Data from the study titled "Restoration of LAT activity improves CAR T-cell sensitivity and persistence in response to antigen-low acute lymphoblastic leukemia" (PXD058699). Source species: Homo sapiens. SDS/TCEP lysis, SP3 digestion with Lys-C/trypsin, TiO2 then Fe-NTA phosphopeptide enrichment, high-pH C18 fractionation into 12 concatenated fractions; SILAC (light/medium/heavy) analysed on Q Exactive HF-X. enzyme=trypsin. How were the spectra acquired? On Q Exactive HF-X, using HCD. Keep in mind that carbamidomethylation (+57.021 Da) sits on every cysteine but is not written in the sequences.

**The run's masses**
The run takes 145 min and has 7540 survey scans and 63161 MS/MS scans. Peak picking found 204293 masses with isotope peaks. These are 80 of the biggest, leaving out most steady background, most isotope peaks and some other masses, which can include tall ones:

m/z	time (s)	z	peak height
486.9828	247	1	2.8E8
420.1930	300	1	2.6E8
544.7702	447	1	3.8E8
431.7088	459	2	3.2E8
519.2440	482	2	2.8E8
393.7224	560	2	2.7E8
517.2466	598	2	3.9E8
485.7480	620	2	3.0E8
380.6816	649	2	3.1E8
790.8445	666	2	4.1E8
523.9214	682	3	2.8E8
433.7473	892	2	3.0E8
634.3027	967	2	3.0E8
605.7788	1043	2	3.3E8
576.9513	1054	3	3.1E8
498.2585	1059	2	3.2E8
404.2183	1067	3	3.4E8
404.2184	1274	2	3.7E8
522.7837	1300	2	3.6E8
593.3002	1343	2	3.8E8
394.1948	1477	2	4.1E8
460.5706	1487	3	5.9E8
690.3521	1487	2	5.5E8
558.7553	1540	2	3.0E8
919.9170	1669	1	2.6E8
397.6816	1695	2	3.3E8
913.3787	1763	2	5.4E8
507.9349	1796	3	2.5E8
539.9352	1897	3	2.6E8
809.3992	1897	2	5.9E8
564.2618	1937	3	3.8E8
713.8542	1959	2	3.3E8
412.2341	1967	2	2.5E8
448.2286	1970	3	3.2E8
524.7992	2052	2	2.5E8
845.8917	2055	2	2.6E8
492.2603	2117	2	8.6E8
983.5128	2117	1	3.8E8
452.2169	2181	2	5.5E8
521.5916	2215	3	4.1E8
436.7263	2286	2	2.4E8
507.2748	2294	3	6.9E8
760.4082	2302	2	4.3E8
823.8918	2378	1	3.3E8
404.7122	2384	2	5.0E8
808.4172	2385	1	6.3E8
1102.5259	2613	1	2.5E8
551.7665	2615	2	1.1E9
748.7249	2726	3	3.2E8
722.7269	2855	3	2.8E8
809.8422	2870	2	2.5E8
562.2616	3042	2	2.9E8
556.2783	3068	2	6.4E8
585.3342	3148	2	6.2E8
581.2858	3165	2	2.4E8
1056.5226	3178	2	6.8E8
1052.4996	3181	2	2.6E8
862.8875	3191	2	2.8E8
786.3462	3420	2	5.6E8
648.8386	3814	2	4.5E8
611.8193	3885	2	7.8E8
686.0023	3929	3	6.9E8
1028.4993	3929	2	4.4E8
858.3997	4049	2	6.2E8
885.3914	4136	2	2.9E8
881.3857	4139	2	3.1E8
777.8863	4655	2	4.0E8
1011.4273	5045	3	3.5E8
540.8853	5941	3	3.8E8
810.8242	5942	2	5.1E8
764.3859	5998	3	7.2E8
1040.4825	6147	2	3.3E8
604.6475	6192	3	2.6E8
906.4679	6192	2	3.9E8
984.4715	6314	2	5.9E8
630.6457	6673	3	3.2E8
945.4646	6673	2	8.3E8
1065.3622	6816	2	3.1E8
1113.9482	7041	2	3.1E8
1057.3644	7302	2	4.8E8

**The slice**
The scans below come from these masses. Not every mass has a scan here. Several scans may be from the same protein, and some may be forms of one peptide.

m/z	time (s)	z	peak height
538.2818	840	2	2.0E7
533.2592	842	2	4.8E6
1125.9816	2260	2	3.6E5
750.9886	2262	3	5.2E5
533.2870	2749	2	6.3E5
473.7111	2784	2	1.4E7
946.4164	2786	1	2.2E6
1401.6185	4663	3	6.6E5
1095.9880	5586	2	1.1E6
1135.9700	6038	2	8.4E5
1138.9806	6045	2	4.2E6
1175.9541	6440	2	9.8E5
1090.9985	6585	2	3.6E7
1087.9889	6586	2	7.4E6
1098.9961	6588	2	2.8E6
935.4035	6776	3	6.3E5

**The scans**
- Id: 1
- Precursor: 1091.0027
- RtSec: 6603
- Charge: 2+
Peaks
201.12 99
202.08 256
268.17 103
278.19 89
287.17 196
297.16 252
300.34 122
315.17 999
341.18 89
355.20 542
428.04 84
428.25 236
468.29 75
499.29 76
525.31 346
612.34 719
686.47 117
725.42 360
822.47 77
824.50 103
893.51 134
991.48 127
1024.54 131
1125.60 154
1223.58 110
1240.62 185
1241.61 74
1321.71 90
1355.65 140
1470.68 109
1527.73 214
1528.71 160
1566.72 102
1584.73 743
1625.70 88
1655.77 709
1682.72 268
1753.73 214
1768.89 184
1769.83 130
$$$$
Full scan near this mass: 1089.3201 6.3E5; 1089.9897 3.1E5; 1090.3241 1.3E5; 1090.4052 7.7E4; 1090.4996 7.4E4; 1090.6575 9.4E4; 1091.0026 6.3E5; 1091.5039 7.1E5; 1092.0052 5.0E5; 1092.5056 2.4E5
Likeliest peptide: NSLLAGGDDDTMS(+79.97)VISGISSR(+6.02), 0.99
Annotation: {"201.12": "int(SL)", "202.08": "b2", "268.17": "y2", "287.17": "a3", "297.16": "b3-H2O", "315.17": "b3", "355.20": "y3", "428.25": "b4", "468.29": "y4", "499.29": "b5", "525.31": "y5", "612.34": "y6", "725.42": "y7", "824.50": "y8", "893.51": "y9-H3PO4", "991.48": "y9", "1024.54": "y10-H3PO4", "1125.60": "y11-H3PO4", "1223.58": "y11", "1240.62": "y12-H3PO4", "1355.65": "y13-H3PO4", "1470.68": "y14-H3PO4", "1527.73": "y15-H3PO4", "1584.73": "y16-H3PO4", "1625.70": "y15", "1655.77": "y17-H3PO4", "1682.72": "y16", "1753.73": "y17"}

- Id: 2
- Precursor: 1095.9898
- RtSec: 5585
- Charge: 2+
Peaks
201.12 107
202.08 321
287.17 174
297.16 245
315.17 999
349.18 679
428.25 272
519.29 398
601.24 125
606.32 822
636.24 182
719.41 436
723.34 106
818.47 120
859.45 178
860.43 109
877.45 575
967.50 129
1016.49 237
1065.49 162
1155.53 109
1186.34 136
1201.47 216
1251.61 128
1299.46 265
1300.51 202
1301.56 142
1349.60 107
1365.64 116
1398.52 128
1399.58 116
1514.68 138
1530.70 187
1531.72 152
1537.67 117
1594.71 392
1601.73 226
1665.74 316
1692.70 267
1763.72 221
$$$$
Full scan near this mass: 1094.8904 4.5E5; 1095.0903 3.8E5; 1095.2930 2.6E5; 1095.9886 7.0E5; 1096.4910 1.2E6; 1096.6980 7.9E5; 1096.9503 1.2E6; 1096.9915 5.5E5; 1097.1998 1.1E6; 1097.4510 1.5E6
Compared with scan 1, this peptide measures about 9.97 Da heavier. Shared peaks include scan 1's b2, b3 and b4. Shifted by that mass: that scan's y16 to 1692.70, y17 to 1763.72.
Likeliest peptide: NSLLAGGDDDTM(+15.99)S(+79.97)VISGISSR, 0.65; else NSLLAGGDDDT(+79.97)M(+15.99)SVISGISSR, 0.35
Too few site-determining ions to place the modification firmly.
Annotation (top candidate): {"201.12": "int(SL)", "202.08": "b2", "287.17": "a3", "297.16": "b3-H2O", "315.17": "b3", "349.18": "y3", "428.25": "b4", "519.29": "y5", "606.32": "y6", "719.41": "y7", "818.47": "y8", "1365.64": "y13-H3PO4", "1537.67": "y15-H3PO4", "1594.71": "y16-H3PO4", "1665.74": "y17-H3PO4", "1692.70": "y16", "1763.72": "y17"}

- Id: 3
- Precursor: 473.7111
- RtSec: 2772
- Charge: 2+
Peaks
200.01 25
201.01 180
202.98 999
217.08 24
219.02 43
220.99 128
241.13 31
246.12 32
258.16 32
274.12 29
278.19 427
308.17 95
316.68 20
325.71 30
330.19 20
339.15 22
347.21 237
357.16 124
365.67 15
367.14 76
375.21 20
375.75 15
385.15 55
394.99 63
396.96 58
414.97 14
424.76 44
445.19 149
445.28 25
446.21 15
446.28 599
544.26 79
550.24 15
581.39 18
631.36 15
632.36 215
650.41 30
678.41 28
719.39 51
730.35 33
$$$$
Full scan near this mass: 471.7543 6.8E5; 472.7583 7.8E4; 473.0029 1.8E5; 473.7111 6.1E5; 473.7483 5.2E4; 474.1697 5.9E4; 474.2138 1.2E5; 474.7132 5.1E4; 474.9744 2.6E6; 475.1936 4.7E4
Likeliest peptide: ESWVS(+79.97)PR(+6.02), 0.99
Annotation: {"217.08": "b2", "246.12": "int(SW-CO)", "274.12": "int(SW)", "278.19": "y2", "316.68": "y5-H3PO4++", "347.21": "y3-H3PO4", "357.16": "y5-NH3++", "365.67": "y5++", "385.15": "b3-H2O", "445.19": "y3", "446.28": "y4-H3PO4", "544.26": "y4", "632.36": "y5-H3PO4", "719.39": "y6-H3PO4", "730.35": "y5"}

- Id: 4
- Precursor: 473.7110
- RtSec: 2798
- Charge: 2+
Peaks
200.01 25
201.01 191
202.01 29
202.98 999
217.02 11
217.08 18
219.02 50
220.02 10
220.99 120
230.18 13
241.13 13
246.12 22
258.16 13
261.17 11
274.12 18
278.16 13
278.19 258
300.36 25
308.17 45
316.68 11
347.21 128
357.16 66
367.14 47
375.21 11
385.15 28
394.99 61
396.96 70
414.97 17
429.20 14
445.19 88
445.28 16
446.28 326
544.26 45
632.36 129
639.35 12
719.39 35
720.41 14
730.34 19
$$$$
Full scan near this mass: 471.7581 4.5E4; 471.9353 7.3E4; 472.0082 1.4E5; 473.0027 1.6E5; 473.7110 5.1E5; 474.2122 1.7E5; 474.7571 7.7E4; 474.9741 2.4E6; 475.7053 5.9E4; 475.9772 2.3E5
The same precursor as scan 3 and at about the same time. Recurring here: that scan's b2, y2, y3, y4 and y5.
Likeliest peptide: ESWVS(+79.97)PR(+6.02), 0.99
Annotation: {"217.08": "b2", "261.17": "y2-NH3", "278.19": "y2", "316.68": "y5-H3PO4++", "347.21": "y3-H3PO4", "357.16": "y5-NH3++", "385.15": "b3-H2O", "445.19": "y3", "446.28": "y4-H3PO4", "544.26": "y4", "632.36": "y5-H3PO4", "719.39": "y6-H3PO4", "730.34": "y5"}

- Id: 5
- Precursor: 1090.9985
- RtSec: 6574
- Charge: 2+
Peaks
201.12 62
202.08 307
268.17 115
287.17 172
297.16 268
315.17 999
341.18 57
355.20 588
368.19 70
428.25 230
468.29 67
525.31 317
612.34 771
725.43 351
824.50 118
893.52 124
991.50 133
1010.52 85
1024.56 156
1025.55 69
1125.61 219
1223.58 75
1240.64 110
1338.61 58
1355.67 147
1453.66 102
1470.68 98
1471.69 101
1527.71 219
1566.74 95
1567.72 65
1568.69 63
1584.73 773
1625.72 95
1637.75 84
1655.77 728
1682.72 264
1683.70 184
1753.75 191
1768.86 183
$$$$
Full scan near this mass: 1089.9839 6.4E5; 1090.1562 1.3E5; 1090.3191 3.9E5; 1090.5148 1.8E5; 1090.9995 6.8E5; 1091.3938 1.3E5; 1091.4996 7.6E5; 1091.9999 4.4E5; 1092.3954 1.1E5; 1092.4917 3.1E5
The same precursor as scan 1 and at about the same time. Recurring here: scan 1's y5, y6, y7, y8, y9, y11, y16 and y17.
Likeliest peptide: NSLLAGGDDDTMS(+79.97)VISGISSR(+6.02), 0.99
Annotation: {"201.12": "int(SL)", "202.08": "b2", "268.17": "y2", "287.17": "a3", "297.16": "b3-H2O", "315.17": "b3", "355.20": "y3", "428.25": "b4", "468.29": "y4", "525.31": "y5", "612.34": "y6", "725.43": "y7", "824.50": "y8", "893.52": "y9-H3PO4", "991.50": "y9", "1024.56": "y10-H3PO4", "1125.61": "y11-H3PO4", "1223.58": "y11", "1240.64": "y12-H3PO4", "1338.61": "y12", "1355.67": "y13-H3PO4", "1470.68": "y14-H3PO4", "1471.69": "b15-H3PO4", "1527.71": "y15-H3PO4", "1584.73": "y16-H3PO4", "1655.77": "y17-H3PO4", "1682.72": "y16", "1753.75": "y17", "1768.86": "y18-H3PO4"}

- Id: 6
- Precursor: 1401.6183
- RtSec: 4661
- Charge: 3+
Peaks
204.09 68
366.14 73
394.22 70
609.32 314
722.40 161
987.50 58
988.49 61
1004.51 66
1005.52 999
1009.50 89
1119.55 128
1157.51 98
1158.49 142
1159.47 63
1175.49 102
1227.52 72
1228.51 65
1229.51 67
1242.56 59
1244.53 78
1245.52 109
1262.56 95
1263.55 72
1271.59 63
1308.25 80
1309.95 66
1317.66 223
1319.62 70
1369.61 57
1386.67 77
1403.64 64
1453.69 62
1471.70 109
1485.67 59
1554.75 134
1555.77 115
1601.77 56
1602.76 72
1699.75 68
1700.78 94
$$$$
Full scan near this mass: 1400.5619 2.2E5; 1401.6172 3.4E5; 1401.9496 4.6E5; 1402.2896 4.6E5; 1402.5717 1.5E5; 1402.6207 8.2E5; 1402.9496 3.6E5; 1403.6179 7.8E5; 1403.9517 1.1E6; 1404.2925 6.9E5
Likeliest peptide: ENGQFEENNLSPNETNATVSDNVSQS(+79.97)PTNPGEISQNEK(+4.03), 0.85
Annotation: {"394.22": "y3", "609.32": "y5", "722.40": "y6", "987.50": "y9-H2O", "988.49": "y9-NH3", "1005.52": "y9", "1119.55": "y10", "1175.49": "b10", "1317.66": "y12", "1601.77": "y15-H3PO4", "1699.75": "y15", "1700.78": "y32-H3PO4++"}

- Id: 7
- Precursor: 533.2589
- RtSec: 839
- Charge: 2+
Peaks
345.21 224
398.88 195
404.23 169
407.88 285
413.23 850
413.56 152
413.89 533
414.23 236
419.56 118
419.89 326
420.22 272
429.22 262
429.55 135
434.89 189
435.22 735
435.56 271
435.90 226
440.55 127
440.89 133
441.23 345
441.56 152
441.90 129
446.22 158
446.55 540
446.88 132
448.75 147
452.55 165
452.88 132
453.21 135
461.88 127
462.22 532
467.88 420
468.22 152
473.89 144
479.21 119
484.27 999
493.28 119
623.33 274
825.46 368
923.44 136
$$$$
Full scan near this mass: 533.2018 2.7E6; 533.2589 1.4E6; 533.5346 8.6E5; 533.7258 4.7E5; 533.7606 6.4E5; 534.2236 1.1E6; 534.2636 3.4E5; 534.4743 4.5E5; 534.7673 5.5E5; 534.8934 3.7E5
Likeliest peptide: AAPTRGS(+79.97)PTK, 0.85; else AAPT(+79.97)RGSPTK, 0.05
Too few site-determining ions to place the modification firmly.
Annotation (top candidate): {"345.21": "y3", "413.23": "y8-H3PO4++", "448.75": "y9-H3PO4++", "453.21": "y8-H2O++", "462.22": "y8++", "484.27": "parent-H3PO4++", "623.33": "b7-H3PO4", "825.46": "y8-H3PO4", "923.44": "y8"}

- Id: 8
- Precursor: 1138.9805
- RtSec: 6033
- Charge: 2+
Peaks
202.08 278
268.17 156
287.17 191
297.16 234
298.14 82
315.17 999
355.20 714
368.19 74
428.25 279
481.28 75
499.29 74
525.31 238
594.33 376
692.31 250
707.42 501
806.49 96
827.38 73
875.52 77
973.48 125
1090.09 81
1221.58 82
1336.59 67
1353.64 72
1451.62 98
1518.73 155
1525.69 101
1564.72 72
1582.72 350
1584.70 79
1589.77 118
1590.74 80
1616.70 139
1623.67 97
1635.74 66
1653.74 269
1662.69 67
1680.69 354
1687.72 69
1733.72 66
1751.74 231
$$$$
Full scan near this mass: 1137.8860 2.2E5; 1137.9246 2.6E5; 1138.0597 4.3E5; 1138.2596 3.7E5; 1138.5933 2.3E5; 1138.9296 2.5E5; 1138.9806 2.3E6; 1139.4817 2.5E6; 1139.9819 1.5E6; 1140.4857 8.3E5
Compared with scan 1, the neutral mass is about 95.96 Da heavier. The peaks in common include that scan's b2, b3, b4, b5, y2, y3 and y5.
Likeliest peptide: NSLLAGGDDDTM(+15.99)S(+79.97)VIS(+79.97)GISSR(+6.02), 0.85; else NSLLAGGDDDT(+79.97)M(+15.99)SVIS(+79.97)GISSR(+6.02), 0.10
Too few site-determining ions to place the modification firmly.
Annotation (top candidate): {"202.08": "b2", "268.17": "y2", "287.17": "a3", "297.16": "b3-H2O", "315.17": "b3", "355.20": "y3", "428.25": "b4", "481.28": "b5-H2O", "499.29": "b5", "525.31": "y5", "594.33": "y6-H3PO4", "692.31": "y6", "707.42": "y7-H3PO4", "973.48": "y9-H3PO4", "1336.59": "y12-H3PO4", "1451.62": "y13-H3PO4", "1623.67": "y15-H3PO4", "1680.69": "y16-H3PO4", "1751.74": "y17-H3PO4"}

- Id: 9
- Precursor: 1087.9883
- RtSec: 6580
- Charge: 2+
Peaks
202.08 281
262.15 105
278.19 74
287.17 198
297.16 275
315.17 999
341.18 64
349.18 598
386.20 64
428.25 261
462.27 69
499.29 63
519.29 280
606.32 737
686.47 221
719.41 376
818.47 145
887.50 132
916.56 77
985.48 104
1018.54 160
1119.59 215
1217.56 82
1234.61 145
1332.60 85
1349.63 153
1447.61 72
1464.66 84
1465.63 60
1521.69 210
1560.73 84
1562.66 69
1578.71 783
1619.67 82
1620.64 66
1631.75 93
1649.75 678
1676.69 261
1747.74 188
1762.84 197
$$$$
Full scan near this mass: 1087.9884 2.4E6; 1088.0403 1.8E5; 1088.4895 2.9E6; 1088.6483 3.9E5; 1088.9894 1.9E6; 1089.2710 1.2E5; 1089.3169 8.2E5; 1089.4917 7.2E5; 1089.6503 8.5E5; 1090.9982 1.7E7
Against scan 5, the neutral mass is about 6.02 Da lighter. Shared peaks include scan 5's b2, b3 and b4. Moved by the same mass: that scan's y2 to 262.15, y3 to 349.18, y4 to 462.27, y5 to 519.29, y6 to 606.32.
Likeliest peptide: NSLLAGGDDDTMS(+79.97)VISGISSR, 0.99
Annotation: {"202.08": "b2", "262.15": "y2", "287.17": "a3", "297.16": "b3-H2O", "315.17": "b3", "349.18": "y3", "428.25": "b4", "462.27": "y4", "499.29": "b5", "519.29": "y5", "606.32": "y6", "719.41": "y7", "818.47": "y8", "887.50": "y9-H3PO4", "985.48": "y9", "1018.54": "y10-H3PO4", "1119.59": "y11-H3PO4", "1217.56": "y11", "1234.61": "y12-H3PO4", "1332.60": "y12", "1349.63": "y13-H3PO4", "1447.61": "y13", "1464.66": "y14-H3PO4", "1521.69": "y15-H3PO4", "1578.71": "y16-H3PO4", "1619.67": "y15", "1649.75": "y17-H3PO4", "1676.69": "y16", "1747.74": "y17", "1762.84": "y18-H3PO4"}

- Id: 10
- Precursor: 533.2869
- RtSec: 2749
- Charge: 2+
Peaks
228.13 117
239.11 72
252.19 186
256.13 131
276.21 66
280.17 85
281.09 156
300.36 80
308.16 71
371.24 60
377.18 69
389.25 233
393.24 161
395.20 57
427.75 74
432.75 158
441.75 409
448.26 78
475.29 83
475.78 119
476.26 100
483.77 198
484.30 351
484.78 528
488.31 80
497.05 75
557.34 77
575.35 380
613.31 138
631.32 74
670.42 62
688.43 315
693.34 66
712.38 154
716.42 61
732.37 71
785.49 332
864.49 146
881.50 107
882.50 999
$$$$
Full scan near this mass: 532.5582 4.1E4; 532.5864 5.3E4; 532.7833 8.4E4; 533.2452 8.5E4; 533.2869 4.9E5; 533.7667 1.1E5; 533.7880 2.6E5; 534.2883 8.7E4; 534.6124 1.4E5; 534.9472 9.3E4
Likeliest peptide: IS(+79.97)PLSVHTK(+4.03), 0.99
Annotation: {"252.19": "y2", "280.17": "b3-H3PO4", "281.09": "b2", "371.24": "y3-H2O", "389.25": "y3", "393.24": "y7++", "427.75": "y8-H3PO4++", "484.30": "parent-H3PO4++", "488.31": "y4", "557.34": "y5-H2O", "575.35": "y5", "670.42": "y6-H2O", "688.43": "y6", "716.42": "b7-H3PO4", "785.49": "y7"}

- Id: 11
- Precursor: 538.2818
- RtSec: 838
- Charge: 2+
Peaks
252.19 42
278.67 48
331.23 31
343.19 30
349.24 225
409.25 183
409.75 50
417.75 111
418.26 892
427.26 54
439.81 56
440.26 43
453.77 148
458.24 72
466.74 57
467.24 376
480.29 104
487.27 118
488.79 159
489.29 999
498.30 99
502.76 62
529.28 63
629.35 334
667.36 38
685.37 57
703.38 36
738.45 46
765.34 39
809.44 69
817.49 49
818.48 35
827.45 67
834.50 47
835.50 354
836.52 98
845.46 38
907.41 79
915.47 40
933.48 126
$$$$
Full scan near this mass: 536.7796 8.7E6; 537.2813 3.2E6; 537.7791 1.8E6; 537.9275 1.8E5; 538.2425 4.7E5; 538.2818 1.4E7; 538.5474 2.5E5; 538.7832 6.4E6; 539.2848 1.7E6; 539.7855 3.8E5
Likeliest peptide: AAPT(+79.97)R(+6.02)GSPTK(+4.03), 0.65; else AAPTR(+6.02)GS(+79.97)PTK(+4.03), 0.30
Too few site-determining ions to place the modification firmly.
Annotation (top candidate): {"252.19": "y2", "331.23": "y3-H2O", "349.24": "y3", "418.26": "y4-H2O", "453.77": "y9-H3PO4++", "458.24": "y8-H2O++", "467.24": "y8++", "489.29": "parent-H3PO4++", "502.76": "y9++", "529.28": "parent-H2O++", "629.35": "b7-H3PO4", "738.45": "y7-H3PO4", "827.45": "b9-H3PO4", "835.50": "y8-H3PO4", "907.41": "b9-H2O", "915.47": "y8-H2O", "933.48": "y8"}

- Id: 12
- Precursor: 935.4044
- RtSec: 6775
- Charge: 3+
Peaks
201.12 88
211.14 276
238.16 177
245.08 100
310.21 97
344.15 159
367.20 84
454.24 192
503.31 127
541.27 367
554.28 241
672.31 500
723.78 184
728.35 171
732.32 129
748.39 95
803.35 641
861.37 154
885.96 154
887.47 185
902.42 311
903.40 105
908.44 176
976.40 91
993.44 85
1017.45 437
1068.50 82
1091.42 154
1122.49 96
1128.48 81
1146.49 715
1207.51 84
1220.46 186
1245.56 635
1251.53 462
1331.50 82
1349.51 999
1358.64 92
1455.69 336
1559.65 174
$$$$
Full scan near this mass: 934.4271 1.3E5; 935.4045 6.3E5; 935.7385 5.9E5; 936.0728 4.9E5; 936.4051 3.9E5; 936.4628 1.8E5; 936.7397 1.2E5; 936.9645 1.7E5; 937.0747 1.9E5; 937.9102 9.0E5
Likeliest peptide: R(+6.02)GTS(+79.97)LMEDDEEPIVEDVMMSSEGR(+6.02), 0.70; else R(+6.02)GT(+79.97)SLMEDDEEPIVEDVMMSSEGR(+6.02), 0.30
Too few site-determining ions to place the modification firmly.
Annotation (top candidate): {"211.14": "int(PI)", "238.16": "y2", "245.08": "int(ED)", "310.21": "int(PIV)", "344.15": "int(VED)", "367.20": "y3", "454.24": "y4", "503.31": "b5-H3PO4", "541.27": "y5", "554.28": "int(PIVED)", "672.31": "y6", "723.78": "b12++", "728.35": "y13++", "732.32": "b6", "803.35": "y7", "861.37": "b7", "902.42": "y8", "993.44": "b9-H3PO4", "1017.45": "y9", "1091.42": "b9", "1122.49": "b10-H3PO4", "1128.48": "y10-H2O", "1146.49": "y10", "1220.46": "b10", "1245.56": "y11", "1251.53": "b11-H3PO4", "1331.50": "b11-H2O", "1349.51": "b11", "1358.64": "y12", "1455.69": "y13", "1559.65": "b13"}

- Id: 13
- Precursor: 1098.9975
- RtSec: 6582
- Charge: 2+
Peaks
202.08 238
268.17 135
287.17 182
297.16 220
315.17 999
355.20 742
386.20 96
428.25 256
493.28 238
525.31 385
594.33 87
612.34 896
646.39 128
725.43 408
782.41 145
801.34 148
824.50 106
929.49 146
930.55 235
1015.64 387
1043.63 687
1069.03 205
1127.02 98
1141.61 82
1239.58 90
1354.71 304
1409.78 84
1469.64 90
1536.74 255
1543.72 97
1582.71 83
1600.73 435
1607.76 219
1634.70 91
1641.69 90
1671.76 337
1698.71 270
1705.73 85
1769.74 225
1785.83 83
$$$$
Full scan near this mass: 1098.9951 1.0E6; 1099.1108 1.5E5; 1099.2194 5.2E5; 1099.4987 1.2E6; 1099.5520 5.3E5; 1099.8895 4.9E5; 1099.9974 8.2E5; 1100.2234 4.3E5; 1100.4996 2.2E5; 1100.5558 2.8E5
Relative to scan 8, this peptide measures about 79.97 Da lighter. Recurring here: scan 8's b2, b3, b4, y2, y3 and y5. Shifted by that mass: that scan's y6 to 612.34.
Likeliest peptide: NSLLAGGDDDTM(+15.99)S(+79.97)VISGISSR(+6.02), 0.75; else NSLLAGGDDDT(+79.97)M(+15.99)SVISGISSR(+6.02), 0.20
Too few site-determining ions to place the modification firmly.
Annotation (top candidate): {"202.08": "b2", "268.17": "y2", "287.17": "a3", "297.16": "b3-H2O", "315.17": "b3", "355.20": "y3", "428.25": "b4", "525.31": "y5", "594.33": "y6-H2O", "612.34": "y6", "725.43": "y7", "824.50": "y8", "1141.61": "y11-H3PO4", "1239.58": "y11", "1469.64": "y13", "1600.73": "y16-H3PO4", "1634.70": "y16-CH4SO", "1641.69": "y15", "1671.76": "y17-H3PO4", "1698.71": "y16", "1705.73": "y17-CH4SO", "1769.74": "y17"}

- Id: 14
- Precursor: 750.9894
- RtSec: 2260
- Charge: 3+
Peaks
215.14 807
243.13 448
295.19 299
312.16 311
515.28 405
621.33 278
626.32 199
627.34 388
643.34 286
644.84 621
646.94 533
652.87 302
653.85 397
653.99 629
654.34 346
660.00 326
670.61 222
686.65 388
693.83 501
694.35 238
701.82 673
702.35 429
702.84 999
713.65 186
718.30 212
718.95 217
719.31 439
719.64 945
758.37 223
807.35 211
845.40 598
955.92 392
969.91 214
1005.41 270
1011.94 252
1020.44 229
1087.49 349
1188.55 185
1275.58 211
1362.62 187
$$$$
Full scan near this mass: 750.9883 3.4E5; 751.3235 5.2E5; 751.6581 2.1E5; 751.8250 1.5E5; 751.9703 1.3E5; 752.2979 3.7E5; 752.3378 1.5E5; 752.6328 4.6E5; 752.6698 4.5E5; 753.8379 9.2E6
Likeliest peptide: LES(+79.97)IDNHSSTGGQSDQGYGSK(+4.03), 0.90; else LESIDNHS(+79.97)STGGQSDQGYGSK(+4.03), 0.05
Too few site-determining ions to place the modification firmly.
Annotation (top candidate): {"215.14": "a2", "243.13": "b2", "295.19": "y3", "312.16": "b3-H3PO4", "515.28": "y5", "643.34": "y6", "758.37": "y7", "807.35": "y16++", "845.40": "y8", "955.92": "y19-H3PO4++", "1020.44": "y20-H3PO4++", "1087.49": "y11", "1188.55": "y12", "1275.58": "y13", "1362.62": "y14"}

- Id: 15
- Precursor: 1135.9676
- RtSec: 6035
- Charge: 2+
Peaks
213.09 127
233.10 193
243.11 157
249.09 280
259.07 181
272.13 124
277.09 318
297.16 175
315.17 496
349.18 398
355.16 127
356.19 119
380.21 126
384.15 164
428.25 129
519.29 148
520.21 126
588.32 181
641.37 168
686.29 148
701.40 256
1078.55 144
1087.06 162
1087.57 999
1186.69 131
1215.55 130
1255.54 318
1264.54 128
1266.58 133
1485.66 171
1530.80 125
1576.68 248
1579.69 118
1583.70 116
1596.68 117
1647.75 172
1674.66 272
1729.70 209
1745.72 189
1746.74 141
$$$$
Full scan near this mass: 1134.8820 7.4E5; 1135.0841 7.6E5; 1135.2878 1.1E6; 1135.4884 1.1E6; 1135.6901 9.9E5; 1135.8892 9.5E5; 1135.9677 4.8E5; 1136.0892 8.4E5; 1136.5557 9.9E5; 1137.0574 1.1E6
Relative to scan 8, this peptide measures about 6.03 Da lighter. Shared peaks include that scan's b3 and b4. Shifted by that mass: scan 8's y3 to 349.18, y5 to 519.29, y6 to 686.29.
Likeliest peptide: NSLLAGGDDDTM(+15.99)S(+79.97)VIS(+79.97)GISSR, 0.55; else NSLLAGGDDDT(+79.97)M(+15.99)SVIS(+79.97)GISSR, 0.35
Too few site-determining ions to place the modification firmly.
Annotation (top candidate): {"297.16": "b3-H2O", "315.17": "b3", "349.18": "y3", "428.25": "b4", "519.29": "y5", "588.32": "y6-H3PO4", "686.29": "y6", "701.40": "y7-H3PO4", "1215.55": "y11-H3PO4", "1674.66": "y16-H3PO4", "1745.72": "y17-H3PO4"}

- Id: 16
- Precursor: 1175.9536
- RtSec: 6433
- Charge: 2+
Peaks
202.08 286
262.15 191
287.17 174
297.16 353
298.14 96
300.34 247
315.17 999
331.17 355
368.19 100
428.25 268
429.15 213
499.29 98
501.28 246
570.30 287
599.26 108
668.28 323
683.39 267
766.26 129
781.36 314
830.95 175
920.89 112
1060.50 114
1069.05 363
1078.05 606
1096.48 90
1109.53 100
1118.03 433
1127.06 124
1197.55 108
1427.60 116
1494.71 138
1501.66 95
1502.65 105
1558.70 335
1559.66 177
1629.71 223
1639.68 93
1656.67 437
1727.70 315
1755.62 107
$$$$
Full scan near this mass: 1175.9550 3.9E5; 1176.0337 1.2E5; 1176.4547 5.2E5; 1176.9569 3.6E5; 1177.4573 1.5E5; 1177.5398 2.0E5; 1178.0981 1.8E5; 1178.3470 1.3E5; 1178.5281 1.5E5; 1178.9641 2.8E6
Likeliest peptide: NSLLAGGDDDTM(+15.99)S(+79.97)VIS(+79.97)GIS(+79.97)SR, 0.45; else NSLLAGGDDDT(+79.97)M(+15.99)SVIS(+79.97)GIS(+79.97)SR, 0.30; else NSLLAGGDDDTM(+15.99)S(+79.97)VIS(+79.97)GISS(+79.97)R, 0.05
Too few site-determining ions to place the modification firmly.
Annotation (top candidate): {"202.08": "b2", "262.15": "y2", "287.17": "a3", "297.16": "b3-H2O", "298.14": "b3-NH3", "315.17": "b3", "331.17": "y3-H3PO4", "428.25": "b4", "429.15": "y3", "499.29": "b5", "501.28": "y5-H3PO4", "599.26": "y5", "668.28": "y6-H3PO4", "766.26": "y6", "781.36": "y7-H3PO4"}

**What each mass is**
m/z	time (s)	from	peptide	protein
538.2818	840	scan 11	AAPT(+79.97)R(+6.02)GSPTK(+4.03) (site uncertain)	ZZZ3
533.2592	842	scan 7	AAPTRGS(+79.97)PTK (site uncertain)	ZZZ3
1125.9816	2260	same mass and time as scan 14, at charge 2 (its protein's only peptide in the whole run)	LES(+79.97)IDNHSSTGGQSDQGYGSK(+4.03) (site uncertain)	DENND4C (rests on one peptide)
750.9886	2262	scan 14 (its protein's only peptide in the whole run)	LES(+79.97)IDNHSSTGGQSDQGYGSK(+4.03) (site uncertain)	DENND4C (rests on one peptide)
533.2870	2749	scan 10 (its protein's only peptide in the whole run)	IS(+79.97)PLSVHTK(+4.03)	ZNF177 (rests on one peptide)
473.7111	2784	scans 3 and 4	ESWVS(+79.97)PR(+6.02)	ZZZ3
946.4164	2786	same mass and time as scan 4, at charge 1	ESWVS(+79.97)PR(+6.02)	ZZZ3
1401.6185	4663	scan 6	ENGQFEENNLSPNETNATVSDNVSQS(+79.97)PTNPGEISQNEK(+4.03)	ZZZ3
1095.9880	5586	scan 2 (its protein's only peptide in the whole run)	NSLLAGGDDDTM(+15.99)S(+79.97)VISGISSR (site uncertain)	STAG2 (rests on one peptide)
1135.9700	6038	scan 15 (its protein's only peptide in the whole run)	NSLLAGGDDDTM(+15.99)S(+79.97)VIS(+79.97)GISSR (site uncertain)	STAG2 (rests on one peptide)
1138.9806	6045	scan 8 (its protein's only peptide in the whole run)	NSLLAGGDDDTM(+15.99)S(+79.97)VIS(+79.97)GISSR(+6.02) (site uncertain)	STAG2 (rests on one peptide)
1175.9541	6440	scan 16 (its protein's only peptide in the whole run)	NSLLAGGDDDTM(+15.99)S(+79.97)VIS(+79.97)GIS(+79.97)SR (only a guess)	STAG2, if the peptide is right (rests on one peptide)
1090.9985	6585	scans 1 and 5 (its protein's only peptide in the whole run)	NSLLAGGDDDTMS(+79.97)VISGISSR(+6.02)	STAG2 (rests on one peptide)
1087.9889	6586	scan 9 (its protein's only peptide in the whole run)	NSLLAGGDDDTMS(+79.97)VISGISSR	STAG2 (rests on one peptide)
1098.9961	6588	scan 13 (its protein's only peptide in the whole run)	NSLLAGGDDDTM(+15.99)S(+79.97)VISGISSR(+6.02) (site uncertain)	STAG2 (rests on one peptide)
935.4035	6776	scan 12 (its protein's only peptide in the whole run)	R(+6.02)GTS(+79.97)LMEDDEEPIVEDVMMSSEGR(+6.02) (site uncertain)	STAG2 (rests on one peptide)

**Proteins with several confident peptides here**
- Scans 1, 2, 5, 8, 9, 12, 13 and 15: 2 peptides of Cohesin subunit SA-2 (STAG2, Q8N3U4). These scans cover residues 1046-1066 and 1158-1181 of its 1231 residues. Scan 16 may belong here too.
- Scans 3, 4, 6, 7 and 11: 3 peptides of ZZ-type zinc finger-containing protein 3 (ZZZ3, Q8IYH5). These scans cover residues 78-84, 385-394 and 401-438 of its 903 residues.